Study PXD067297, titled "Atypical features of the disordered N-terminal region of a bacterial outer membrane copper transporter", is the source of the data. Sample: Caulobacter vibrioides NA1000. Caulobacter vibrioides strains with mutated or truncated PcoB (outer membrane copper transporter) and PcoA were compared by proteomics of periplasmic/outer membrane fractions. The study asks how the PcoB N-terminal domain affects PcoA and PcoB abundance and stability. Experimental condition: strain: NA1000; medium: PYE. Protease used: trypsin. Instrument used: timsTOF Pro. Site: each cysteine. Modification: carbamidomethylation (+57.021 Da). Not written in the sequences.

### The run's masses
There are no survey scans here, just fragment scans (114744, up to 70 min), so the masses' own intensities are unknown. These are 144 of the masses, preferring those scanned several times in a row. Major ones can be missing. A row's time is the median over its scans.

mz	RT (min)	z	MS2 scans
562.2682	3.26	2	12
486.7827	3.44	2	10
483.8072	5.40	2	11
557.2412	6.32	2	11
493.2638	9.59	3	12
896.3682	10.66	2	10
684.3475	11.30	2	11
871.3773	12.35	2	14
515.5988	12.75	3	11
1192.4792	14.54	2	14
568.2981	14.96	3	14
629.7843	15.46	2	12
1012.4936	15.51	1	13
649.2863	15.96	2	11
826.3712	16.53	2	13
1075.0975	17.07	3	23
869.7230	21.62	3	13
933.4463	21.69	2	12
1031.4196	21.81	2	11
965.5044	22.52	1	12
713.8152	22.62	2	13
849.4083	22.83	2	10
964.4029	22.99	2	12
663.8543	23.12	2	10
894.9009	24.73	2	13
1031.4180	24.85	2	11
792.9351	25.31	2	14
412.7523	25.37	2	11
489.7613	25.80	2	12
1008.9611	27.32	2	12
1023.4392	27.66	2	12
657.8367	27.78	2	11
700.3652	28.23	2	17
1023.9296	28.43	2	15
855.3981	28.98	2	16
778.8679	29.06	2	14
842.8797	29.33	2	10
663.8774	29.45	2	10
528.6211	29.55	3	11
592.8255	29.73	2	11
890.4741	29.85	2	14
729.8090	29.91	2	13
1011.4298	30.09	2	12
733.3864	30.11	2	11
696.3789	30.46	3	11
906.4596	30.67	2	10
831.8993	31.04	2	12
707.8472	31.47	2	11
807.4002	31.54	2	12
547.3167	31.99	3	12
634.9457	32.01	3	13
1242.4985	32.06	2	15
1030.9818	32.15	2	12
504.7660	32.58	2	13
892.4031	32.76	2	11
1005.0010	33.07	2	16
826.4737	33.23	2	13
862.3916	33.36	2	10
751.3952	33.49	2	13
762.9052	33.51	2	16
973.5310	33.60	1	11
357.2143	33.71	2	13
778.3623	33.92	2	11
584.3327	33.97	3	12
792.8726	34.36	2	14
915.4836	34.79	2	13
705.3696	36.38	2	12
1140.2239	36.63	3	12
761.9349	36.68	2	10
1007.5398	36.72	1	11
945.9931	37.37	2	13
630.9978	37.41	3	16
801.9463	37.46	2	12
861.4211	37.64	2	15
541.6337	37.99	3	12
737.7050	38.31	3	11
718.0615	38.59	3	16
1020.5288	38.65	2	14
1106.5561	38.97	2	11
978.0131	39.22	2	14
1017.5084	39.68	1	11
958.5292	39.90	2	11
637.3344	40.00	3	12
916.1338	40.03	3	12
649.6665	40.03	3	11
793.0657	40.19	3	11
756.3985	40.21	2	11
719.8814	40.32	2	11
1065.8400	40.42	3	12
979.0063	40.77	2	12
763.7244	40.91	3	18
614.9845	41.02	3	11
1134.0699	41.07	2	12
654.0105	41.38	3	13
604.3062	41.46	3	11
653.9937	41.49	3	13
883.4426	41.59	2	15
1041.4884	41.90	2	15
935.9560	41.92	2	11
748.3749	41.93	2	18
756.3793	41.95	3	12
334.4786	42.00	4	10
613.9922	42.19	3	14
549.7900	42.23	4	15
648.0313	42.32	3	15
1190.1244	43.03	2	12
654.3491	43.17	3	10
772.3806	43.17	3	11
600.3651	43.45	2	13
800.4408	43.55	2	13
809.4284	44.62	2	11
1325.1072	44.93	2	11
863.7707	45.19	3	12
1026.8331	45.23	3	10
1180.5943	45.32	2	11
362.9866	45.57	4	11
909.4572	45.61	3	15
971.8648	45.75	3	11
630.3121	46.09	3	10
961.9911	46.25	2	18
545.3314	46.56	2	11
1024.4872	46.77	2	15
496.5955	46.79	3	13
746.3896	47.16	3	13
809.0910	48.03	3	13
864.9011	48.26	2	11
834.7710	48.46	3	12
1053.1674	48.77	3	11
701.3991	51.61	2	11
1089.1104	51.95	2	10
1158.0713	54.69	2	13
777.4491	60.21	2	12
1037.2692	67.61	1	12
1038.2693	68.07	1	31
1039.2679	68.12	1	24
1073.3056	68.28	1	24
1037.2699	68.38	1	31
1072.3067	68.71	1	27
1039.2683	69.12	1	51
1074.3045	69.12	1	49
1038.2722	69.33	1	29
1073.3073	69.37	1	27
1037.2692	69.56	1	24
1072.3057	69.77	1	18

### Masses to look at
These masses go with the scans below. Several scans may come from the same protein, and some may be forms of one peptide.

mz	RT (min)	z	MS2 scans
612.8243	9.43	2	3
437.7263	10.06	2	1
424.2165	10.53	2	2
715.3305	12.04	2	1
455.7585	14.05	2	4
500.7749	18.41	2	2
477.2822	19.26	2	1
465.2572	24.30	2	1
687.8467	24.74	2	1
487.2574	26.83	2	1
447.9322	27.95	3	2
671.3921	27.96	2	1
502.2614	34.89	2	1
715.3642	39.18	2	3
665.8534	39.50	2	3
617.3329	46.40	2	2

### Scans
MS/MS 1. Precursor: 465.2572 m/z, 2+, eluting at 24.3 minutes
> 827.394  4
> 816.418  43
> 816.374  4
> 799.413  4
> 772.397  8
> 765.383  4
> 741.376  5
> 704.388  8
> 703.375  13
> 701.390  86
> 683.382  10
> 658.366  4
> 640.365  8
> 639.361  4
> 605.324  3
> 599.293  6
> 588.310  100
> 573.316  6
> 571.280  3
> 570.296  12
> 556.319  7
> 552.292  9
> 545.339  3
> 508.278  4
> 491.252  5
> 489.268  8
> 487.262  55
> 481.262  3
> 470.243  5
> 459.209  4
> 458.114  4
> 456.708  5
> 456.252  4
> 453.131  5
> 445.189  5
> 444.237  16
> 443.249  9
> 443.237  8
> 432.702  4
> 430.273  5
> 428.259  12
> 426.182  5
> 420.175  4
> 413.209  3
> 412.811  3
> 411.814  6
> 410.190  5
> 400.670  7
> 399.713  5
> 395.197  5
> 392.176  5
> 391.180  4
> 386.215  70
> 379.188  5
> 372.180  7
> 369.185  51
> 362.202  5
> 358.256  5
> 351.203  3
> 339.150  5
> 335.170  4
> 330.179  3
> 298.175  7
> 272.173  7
Assignment: LDLTTPGGR, probability 99%
From: DctA-YdbH superfamily protein (CCNA_03665, A0A0H3CCS4)
Assignments:
386.215	y4
487.262	y5
588.310	y6
701.390	y7
351.203	y7(2+)
816.418	y8
443.249	b4
369.185	y4-17
570.296	y6-18
571.280	y6-17
683.382	y7-18
399.713	y8-18(2+)
456.252	precursor-18(2+)

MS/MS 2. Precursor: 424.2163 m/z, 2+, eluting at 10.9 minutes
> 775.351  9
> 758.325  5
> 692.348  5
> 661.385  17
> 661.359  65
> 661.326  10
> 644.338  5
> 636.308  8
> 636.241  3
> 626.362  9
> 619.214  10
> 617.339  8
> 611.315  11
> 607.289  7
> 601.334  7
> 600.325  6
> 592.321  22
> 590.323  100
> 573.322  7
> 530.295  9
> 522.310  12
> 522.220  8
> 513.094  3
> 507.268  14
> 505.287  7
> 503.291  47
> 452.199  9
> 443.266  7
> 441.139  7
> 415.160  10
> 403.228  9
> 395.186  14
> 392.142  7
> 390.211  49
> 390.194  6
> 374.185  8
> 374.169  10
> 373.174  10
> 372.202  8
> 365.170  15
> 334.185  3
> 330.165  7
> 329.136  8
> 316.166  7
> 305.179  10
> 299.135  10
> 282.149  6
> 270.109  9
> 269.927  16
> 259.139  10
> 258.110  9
Assignment: GEASLGGTR, probability 99%
From: DctA-YdbH superfamily protein (CCNA_03665, A0A0H3CCS4)
Assignments:
390.211	y4
503.291	y5
590.323	y6
661.359	y7
258.110	b3
259.139	y2-17
372.202	y4-18
644.338	y7-17

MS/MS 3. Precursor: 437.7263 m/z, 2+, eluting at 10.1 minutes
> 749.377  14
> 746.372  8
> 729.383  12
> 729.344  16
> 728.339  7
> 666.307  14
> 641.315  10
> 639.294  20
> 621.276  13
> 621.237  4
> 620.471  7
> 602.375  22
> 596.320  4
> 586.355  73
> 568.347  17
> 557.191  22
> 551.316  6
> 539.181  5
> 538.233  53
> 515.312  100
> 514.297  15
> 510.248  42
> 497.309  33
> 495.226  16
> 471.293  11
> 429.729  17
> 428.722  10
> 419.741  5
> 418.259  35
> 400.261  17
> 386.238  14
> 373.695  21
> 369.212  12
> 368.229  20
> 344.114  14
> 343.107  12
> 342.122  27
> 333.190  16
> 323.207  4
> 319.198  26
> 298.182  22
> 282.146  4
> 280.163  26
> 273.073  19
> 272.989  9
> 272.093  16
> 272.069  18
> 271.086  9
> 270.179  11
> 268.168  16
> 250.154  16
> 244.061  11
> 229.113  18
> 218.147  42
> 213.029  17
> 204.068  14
Assignment: QCAPVTAK, probability 99%
From: DctA-YdbH superfamily protein (CCNA_03665, A0A0H3CCS4)
Assignments:
218.147	y2
319.198	y3
418.259	y4
515.312	y5
586.355	y6
746.372	y7
373.695	y7(2+)
728.339	b7
400.261	y4-18
497.309	y5-18
568.347	y6-18
729.344	y7-17
271.086	b2-18
272.069	b2-17
342.122	b3-18
343.107	b3-17
538.233	b5-18
639.294	b6-18
428.722	precursor-18(2+)
369.212	internal APVT

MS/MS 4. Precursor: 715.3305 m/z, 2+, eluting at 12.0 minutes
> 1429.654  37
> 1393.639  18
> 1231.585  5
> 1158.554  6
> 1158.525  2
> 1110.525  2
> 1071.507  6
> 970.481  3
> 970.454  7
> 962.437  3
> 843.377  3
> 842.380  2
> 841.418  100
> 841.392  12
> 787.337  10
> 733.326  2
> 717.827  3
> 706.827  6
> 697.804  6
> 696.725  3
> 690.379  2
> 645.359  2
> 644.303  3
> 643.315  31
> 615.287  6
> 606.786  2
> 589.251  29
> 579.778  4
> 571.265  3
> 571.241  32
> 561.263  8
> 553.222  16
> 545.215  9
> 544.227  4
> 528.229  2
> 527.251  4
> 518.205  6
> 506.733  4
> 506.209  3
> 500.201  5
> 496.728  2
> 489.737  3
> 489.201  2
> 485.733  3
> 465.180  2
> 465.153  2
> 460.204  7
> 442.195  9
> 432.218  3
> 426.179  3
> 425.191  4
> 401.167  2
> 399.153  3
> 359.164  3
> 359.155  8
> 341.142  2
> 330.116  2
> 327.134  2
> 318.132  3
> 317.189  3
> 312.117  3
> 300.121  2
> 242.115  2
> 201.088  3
Assignment: AEASTEPTPDNAAR, probability 99%
From: DctA-YdbH superfamily protein (CCNA_03665, A0A0H3CCS4)
Assignments:
317.189	y3
643.315	y6
841.418	y8
970.454	y9
485.733	y9(2+)
1071.507	y10
1158.525	y11
579.778	y11(2+)
615.287	y12(2+)
201.088	b2
359.155	b4
460.204	b5
589.251	b6
787.337	b8
527.251	y10-18(2+)
571.265	y11-17(2+)
606.786	y12-17(2+)
341.142	b4-18
442.195	b5-18
571.241	b6-18
706.827	precursor-17(2+)
1429.654	precursor
300.121	internal STE-18
318.132	internal STE

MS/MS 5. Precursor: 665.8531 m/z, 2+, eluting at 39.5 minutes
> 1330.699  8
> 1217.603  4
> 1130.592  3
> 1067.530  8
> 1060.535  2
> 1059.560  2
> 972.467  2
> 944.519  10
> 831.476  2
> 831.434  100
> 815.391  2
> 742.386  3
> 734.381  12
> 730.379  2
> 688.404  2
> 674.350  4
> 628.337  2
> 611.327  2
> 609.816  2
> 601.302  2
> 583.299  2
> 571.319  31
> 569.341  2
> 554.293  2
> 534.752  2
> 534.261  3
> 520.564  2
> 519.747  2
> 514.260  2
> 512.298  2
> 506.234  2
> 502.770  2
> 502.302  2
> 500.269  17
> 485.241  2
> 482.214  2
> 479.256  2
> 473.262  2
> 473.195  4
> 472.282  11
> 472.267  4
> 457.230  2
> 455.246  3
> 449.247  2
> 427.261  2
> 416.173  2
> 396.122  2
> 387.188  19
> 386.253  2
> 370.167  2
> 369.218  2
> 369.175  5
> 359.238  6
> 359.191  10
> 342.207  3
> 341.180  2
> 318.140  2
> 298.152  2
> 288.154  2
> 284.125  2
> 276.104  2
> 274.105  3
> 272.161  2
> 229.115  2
Assignment: LSADLPYPDLAR, probability 99%
From: DctA-YdbH superfamily protein (CCNA_03665, A0A0H3CCS4)
Assignments:
359.238	y3
571.319	y5
734.381	y6
831.434	y7
944.519	y8
1130.592	y10
1217.603	y11
272.161	b3
387.188	b4
500.269	b5
972.467	b9
554.293	y5-17
369.175	b4-18
1067.530	b10-18
359.191	a4
1330.699	precursor
274.105	internal SAD

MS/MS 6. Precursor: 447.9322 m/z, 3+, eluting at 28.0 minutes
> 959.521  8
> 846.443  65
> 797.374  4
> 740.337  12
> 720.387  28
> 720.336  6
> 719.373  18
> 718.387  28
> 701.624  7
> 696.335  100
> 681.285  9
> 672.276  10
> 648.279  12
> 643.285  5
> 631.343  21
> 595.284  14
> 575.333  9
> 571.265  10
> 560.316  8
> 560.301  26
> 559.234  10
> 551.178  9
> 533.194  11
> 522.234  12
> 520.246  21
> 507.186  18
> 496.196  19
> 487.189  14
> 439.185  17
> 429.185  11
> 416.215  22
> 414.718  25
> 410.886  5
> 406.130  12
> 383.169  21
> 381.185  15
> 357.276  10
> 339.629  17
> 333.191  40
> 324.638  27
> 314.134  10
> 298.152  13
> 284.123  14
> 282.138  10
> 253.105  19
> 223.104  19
Assignment: ILGVLQSAGEAKR, probability 90%
From: Conserved hypothetical secreted protein (CCNA_03780, A0A0H3CD68)
Assignments:
560.316	y5
631.343	y6
718.387	y7
846.443	y8
959.521	y9
414.718	y8-18(2+)
575.333	b12-18(2+)

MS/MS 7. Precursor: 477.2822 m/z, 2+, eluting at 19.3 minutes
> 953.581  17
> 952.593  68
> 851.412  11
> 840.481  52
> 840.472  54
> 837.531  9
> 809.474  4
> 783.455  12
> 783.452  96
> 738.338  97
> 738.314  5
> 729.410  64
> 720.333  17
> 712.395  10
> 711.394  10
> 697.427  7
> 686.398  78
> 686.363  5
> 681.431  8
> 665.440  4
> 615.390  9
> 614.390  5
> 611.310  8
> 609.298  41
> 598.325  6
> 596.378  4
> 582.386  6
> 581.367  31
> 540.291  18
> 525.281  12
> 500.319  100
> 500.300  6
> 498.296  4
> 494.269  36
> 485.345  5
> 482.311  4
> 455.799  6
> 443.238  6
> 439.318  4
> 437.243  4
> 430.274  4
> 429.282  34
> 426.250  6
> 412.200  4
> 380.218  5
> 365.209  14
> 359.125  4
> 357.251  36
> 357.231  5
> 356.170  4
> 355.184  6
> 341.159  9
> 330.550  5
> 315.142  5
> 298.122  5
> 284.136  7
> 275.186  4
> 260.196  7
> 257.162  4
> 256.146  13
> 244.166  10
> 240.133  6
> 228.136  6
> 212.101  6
Assignment: LGPWAGKPK, probability 99%
From: Conserved hypothetical secreted protein (CCNA_03780, A0A0H3CD68)
Assignments:
244.166	y2
429.282	y4
500.319	y5
686.398	y6
783.452	y7
840.472	y8
525.281	b5
257.162	internal AGK
315.142	internal WAG
341.159	internal GPW
412.200	internal GPWA
443.238	internal WAGK
540.291	internal PWAGK

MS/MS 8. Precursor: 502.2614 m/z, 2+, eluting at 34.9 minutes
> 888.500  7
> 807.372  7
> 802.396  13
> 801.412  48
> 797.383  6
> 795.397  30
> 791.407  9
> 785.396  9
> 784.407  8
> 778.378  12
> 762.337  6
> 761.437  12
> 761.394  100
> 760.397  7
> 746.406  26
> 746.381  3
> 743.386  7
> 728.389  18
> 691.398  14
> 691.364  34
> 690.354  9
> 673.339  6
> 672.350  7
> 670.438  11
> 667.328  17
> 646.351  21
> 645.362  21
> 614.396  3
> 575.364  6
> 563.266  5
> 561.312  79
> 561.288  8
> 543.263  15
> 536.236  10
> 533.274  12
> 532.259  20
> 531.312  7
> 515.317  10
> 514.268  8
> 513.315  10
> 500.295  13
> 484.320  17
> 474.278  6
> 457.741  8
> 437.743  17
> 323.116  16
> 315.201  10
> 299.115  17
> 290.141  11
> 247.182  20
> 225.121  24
Assignment: ELAESWLR, probability 99%
From: DctA-YdbH superfamily protein (CCNA_03665, A0A0H3CCS4)
Assignments:
474.278	y3
561.312	y4
690.354	y5
761.394	y6
437.743	y7(2+)
672.350	y5-18
673.339	y5-17
743.386	y6-18
225.121	b2-18

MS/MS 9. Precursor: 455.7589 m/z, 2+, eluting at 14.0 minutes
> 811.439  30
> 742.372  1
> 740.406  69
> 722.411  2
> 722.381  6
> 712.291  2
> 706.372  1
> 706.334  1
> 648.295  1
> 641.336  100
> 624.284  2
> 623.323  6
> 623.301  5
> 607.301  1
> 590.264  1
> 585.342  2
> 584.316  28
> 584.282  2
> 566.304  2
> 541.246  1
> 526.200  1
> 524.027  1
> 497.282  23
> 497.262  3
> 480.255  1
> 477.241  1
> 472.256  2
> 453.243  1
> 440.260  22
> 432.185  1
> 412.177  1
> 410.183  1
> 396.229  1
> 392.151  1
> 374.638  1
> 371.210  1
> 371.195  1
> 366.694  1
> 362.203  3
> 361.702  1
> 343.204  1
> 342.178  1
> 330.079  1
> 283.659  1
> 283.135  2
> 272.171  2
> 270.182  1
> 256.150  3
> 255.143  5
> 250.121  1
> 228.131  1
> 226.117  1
Assignment: VAVGSGPAPR, probability 99%
From: Conserved hypothetical secreted protein (CCNA_03780, A0A0H3CD68)
Assignments:
272.171	y2
343.204	y3
440.260	y4
497.282	y5
584.316	y6
641.336	y7
740.406	y8
811.439	y9
270.182	b3
255.143	y2-17
480.255	y5-17
566.304	y6-18
283.659	y6-18(2+)
623.323	y7-18
722.381	y8-18
361.702	y8-18(2+)
396.229	b5-18
453.243	b6-18
226.117	internal GPA

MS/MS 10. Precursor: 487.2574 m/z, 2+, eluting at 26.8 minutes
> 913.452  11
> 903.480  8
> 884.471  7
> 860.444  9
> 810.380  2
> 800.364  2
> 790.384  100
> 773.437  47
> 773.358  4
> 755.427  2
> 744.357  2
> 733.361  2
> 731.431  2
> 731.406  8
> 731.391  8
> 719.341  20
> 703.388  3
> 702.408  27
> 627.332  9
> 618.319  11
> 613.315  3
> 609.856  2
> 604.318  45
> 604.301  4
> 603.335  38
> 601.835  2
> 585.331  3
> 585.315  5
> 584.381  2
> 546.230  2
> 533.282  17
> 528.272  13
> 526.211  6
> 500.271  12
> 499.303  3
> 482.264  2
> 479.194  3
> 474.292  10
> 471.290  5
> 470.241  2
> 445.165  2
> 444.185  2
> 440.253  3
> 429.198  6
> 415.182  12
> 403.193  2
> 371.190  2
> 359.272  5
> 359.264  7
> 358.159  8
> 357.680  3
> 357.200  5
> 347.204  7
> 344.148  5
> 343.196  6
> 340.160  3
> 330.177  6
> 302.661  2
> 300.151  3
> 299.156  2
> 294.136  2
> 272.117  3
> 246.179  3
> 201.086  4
Assignment: AEAVEDLVK, probability 90%
From: Conserved hypothetical secreted protein (CCNA_03780, A0A0H3CD68)
Assignments:
246.179	y2
359.264	y3
474.292	y4
603.335	y5
702.408	y6
773.437	y7
201.086	b2
371.190	b4
585.331	y5-18
343.196	y6-17(2+)
755.427	y7-18
884.471	y8-18
358.159	internal EDL
415.182	internal AVED
429.198	internal EAVE

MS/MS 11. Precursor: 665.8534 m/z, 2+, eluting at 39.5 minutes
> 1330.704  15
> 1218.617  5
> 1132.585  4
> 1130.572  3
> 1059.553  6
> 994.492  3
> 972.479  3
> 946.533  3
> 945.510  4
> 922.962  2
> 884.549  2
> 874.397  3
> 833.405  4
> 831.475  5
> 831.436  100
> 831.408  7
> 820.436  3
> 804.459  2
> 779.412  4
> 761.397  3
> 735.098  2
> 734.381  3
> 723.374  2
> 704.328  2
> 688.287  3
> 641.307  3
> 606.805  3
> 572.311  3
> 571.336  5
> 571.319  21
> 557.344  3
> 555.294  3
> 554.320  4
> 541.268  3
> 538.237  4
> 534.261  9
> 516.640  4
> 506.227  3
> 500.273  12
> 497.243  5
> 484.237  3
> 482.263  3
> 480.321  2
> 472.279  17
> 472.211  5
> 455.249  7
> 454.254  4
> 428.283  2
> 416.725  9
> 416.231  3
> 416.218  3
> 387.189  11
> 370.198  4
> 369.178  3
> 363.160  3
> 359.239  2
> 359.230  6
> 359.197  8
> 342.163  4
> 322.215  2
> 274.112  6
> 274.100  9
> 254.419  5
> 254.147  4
The same precursor as scan 5 and at about the same time. Shared peaks include that scan's b4, b5, b9, y3, y5, y6, y7 and y10.
Assignment: LSADLPYPDLAR, probability 99%
From: DctA-YdbH superfamily protein (CCNA_03665, A0A0H3CCS4)
Assignments:
359.239	y3
571.319	y5
734.381	y6
831.436	y7
416.218	y7(2+)
1059.553	y9
1130.572	y10
387.189	b4
500.273	b5
972.479	b9
254.147	b3-18
369.178	b4-18
482.263	b5-18
472.279	a5
1330.704	precursor

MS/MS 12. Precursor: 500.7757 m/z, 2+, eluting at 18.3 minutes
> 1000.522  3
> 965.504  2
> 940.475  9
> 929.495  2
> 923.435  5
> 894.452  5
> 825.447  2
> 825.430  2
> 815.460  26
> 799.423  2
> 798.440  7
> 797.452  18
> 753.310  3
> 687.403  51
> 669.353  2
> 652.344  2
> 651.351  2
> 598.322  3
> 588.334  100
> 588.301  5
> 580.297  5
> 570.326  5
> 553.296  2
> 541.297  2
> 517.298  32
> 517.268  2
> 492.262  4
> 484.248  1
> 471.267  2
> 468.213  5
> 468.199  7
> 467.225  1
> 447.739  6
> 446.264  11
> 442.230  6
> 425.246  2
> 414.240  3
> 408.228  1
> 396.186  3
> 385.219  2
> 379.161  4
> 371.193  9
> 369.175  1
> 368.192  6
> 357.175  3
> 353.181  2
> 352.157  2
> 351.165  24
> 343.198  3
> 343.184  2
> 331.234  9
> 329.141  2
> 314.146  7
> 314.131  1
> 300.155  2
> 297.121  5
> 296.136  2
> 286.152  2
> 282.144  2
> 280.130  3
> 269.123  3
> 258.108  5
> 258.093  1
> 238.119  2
Assignment: ANQVAADLAK, probability 99%
From: Conserved hypothetical secreted protein (CCNA_03780, A0A0H3CD68)
Assignments:
331.234	y3
446.264	y4
517.298	y5
588.334	y6
687.403	y7
815.460	y8
408.228	y8(2+)
929.495	y9
314.146	b3
484.248	b5
570.326	y6-18
797.452	y8-18
798.440	y8-17
296.136	b3-18
297.121	b3-17
396.186	b4-17
467.225	b5-17
286.152	a3
492.262	precursor-17(2+)
258.108	internal AAD
300.155	internal ADL
357.175	internal VAAD
371.193	internal AADL

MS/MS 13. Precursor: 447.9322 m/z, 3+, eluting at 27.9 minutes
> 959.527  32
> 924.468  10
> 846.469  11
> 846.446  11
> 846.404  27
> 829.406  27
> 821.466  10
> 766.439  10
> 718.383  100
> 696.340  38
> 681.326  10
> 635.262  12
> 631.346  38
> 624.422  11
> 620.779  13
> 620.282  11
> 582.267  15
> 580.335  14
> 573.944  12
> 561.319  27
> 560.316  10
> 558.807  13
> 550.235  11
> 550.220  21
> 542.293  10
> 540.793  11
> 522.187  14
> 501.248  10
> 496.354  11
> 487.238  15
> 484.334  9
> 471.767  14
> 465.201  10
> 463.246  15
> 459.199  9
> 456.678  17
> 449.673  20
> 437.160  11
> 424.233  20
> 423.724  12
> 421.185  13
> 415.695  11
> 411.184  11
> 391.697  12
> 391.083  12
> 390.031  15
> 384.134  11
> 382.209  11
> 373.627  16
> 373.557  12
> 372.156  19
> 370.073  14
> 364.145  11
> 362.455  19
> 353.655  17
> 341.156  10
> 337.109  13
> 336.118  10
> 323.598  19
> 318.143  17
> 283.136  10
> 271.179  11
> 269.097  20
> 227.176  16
The same precursor as scan 6 and at about the same time. The peaks in common include scan 6's y5, y6, y7, y8 and y9.
Assignment: ILGVLQSAGEAKR, probability 99%
From: Conserved hypothetical secreted protein (CCNA_03780, A0A0H3CD68)
Assignments:
560.316	y5
631.346	y6
718.383	y7
846.446	y8
423.724	y8(2+)
959.527	y9
227.176	b2
496.354	b5
829.406	y8-17

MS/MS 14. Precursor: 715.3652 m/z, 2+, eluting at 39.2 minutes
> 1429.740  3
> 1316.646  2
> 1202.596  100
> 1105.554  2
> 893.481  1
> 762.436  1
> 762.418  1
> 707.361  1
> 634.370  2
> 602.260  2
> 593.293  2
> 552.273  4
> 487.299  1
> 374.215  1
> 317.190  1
Assignment: LNPPDMQFIGAAR, probability 99%
From: Conserved hypothetical secreted protein (CCNA_03780, A0A0H3CD68)
Assignments:
317.190	y3
374.215	y4
487.299	y5
634.370	y6
762.418	y7
893.481	y8
1105.554	y10
1202.596	y11
1316.646	y12
593.293	y11-17(2+)

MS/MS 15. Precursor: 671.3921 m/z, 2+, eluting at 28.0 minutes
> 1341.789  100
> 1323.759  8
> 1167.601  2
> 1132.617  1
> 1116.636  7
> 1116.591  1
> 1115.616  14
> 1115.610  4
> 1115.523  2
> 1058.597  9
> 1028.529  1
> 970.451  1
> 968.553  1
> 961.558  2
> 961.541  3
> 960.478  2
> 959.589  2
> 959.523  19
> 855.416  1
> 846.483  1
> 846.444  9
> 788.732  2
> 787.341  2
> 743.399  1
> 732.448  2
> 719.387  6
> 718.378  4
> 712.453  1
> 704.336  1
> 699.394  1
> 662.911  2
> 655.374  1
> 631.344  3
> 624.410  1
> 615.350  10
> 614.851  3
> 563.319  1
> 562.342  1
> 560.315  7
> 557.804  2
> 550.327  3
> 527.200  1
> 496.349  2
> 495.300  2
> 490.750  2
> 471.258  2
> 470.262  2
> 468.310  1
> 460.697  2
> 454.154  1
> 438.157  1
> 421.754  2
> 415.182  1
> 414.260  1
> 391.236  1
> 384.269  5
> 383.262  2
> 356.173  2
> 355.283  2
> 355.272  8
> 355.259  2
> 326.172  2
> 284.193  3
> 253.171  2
The same neutral mass as scan 6, in a different charge state and at about the same time. Recurring here: scan 6's y5, y6, y7, y8 and y9.
Assignment: ILGVLQSAGEAKR, probability 99%
From: Conserved hypothetical secreted protein (CCNA_03780, A0A0H3CD68)
Assignments:
560.315	y5
631.344	y6
718.378	y7
846.444	y8
959.523	y9
1058.597	y10
1115.616	y11
614.851	y12(2+)
284.193	b3
383.262	b4
496.349	b5
624.410	b6
968.553	b10
471.258	y9-18(2+)
355.272	a4
1341.789	precursor

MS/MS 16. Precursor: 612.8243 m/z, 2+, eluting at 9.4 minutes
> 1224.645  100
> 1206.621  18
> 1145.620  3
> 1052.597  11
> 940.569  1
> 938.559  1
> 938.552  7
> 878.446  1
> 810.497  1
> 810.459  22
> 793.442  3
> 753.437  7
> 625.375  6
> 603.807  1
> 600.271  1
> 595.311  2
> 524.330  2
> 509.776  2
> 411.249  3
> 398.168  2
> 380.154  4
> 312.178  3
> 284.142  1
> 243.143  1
Assignment: GDNKGQTLVHR, probability 99%
From: Conserved hypothetical secreted protein (CCNA_03780, A0A0H3CD68)
Assignments:
312.178	y2
411.249	y3
524.330	y4
625.375	y5
753.437	y6
810.459	y7
938.552	y8
1052.597	y9
600.271	b6
398.168	b4-17
1224.645	precursor

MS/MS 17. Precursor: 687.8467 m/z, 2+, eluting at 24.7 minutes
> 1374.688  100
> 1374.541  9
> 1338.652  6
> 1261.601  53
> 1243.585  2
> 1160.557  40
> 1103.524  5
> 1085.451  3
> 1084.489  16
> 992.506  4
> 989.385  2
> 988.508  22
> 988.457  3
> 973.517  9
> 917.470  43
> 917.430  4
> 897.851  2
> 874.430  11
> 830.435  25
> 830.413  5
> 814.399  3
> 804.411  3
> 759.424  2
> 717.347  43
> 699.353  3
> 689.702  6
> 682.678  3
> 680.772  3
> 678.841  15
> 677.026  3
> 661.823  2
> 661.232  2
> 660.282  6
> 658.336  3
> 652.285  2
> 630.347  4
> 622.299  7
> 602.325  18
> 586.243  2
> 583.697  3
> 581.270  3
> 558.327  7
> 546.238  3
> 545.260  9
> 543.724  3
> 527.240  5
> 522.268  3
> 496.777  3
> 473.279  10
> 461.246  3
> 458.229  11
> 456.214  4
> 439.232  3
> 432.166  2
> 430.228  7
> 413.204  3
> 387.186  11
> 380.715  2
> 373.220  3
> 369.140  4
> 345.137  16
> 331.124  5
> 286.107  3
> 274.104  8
Assignment: ITGDASLDEGQLR, probability 99%
From: DctA-YdbH superfamily protein (CCNA_03665, A0A0H3CCS4)
Assignments:
473.279	y4
602.325	y5
717.347	y6
830.435	y7
917.470	y8
988.508	y9
1103.524	y10
1160.557	y11
1261.601	y12
387.186	b4
458.229	b5
545.260	b6
658.336	b7
699.353	y6-18
1243.585	y12-18
622.299	y12-18(2+)
527.240	b6-18
430.228	a5
630.347	a7
678.841	precursor-18(2+)
1374.688	precursor
274.104	internal TGD
331.124	internal GDAS

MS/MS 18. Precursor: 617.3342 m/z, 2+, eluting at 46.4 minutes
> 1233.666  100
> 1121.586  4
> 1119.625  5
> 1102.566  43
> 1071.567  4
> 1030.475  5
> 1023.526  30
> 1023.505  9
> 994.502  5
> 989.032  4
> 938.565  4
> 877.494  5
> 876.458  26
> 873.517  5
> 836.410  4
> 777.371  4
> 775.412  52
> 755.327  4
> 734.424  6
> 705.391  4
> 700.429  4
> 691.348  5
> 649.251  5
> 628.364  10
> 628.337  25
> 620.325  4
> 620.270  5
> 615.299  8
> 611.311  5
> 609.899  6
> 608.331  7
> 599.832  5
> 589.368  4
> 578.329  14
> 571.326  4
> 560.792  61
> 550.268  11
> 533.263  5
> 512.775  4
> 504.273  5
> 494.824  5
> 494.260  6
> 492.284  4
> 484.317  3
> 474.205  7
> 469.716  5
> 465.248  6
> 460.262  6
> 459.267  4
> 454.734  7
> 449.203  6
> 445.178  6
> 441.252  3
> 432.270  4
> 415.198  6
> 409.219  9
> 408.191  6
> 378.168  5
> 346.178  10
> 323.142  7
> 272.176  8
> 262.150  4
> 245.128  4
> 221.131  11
Assignment: LPFTFGPEGLR, probability 99%
From: DctA-YdbH superfamily protein (CCNA_03665, A0A0H3CCS4)
Assignments:
571.326	y5
628.337	y6
775.412	y7
876.458	y8
1023.526	y9
560.792	y10(2+)
459.267	b4
611.311	y6-17
1102.566	y10-18
441.252	b4-18
608.331	precursor-18(2+)
1233.666	precursor
346.178	internal PFT
550.268	internal PFTFG

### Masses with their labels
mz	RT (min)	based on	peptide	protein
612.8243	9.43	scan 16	GDNKGQTLVHR	Conserved hypothetical secreted protein (A0A0H3CD68)
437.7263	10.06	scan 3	QCAPVTAK	DctA-YdbH superfamily protein (A0A0H3CCS4)
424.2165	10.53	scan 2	GEASLGGTR	DctA-YdbH superfamily protein (A0A0H3CCS4)
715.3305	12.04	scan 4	AEASTEPTPDNAAR	DctA-YdbH superfamily protein (A0A0H3CCS4)
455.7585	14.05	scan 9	VAVGSGPAPR	Conserved hypothetical secreted protein (A0A0H3CD68)
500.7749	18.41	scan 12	ANQVAADLAK	Conserved hypothetical secreted protein (A0A0H3CD68)
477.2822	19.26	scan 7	LGPWAGKPK	Conserved hypothetical secreted protein (A0A0H3CD68)
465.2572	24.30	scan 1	LDLTTPGGR	DctA-YdbH superfamily protein (A0A0H3CCS4)
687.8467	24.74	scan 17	ITGDASLDEGQLR	DctA-YdbH superfamily protein (A0A0H3CCS4)
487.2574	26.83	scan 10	AEAVEDLVK	Conserved hypothetical secreted protein (A0A0H3CD68)
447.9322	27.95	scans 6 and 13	ILGVLQSAGEAKR	Conserved hypothetical secreted protein (A0A0H3CD68)
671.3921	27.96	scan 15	ILGVLQSAGEAKR	Conserved hypothetical secreted protein (A0A0H3CD68)
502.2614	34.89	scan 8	ELAESWLR	DctA-YdbH superfamily protein (A0A0H3CCS4)
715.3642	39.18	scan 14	LNPPDMQFIGAAR	Conserved hypothetical secreted protein (A0A0H3CD68)
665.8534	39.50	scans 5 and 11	LSADLPYPDLAR	DctA-YdbH superfamily protein (A0A0H3CCS4)
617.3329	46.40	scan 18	LPFTFGPEGLR	DctA-YdbH superfamily protein (A0A0H3CCS4)

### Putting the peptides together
- Scans 1, 2, 3, 4, 5, 8, 11, 17 and 18: 8 peptides of DctA-YdbH superfamily protein (CCNA_03665, A0A0H3CCS4). These scans cover residues 3-16, 57-64, 172-180, 183-195, 254-265, 599-606, 662-670 and 916-926 of its 1079 residues.
- Scans 6, 7, 9, 10, 12, 13, 14, 15 and 16: 7 peptides of Conserved hypothetical secreted protein (CCNA_03780, A0A0H3CD68). These scans cover residues 49-58, 120-128, 135-157, 179-189, 198-206 and 232-244 of its 244 residues.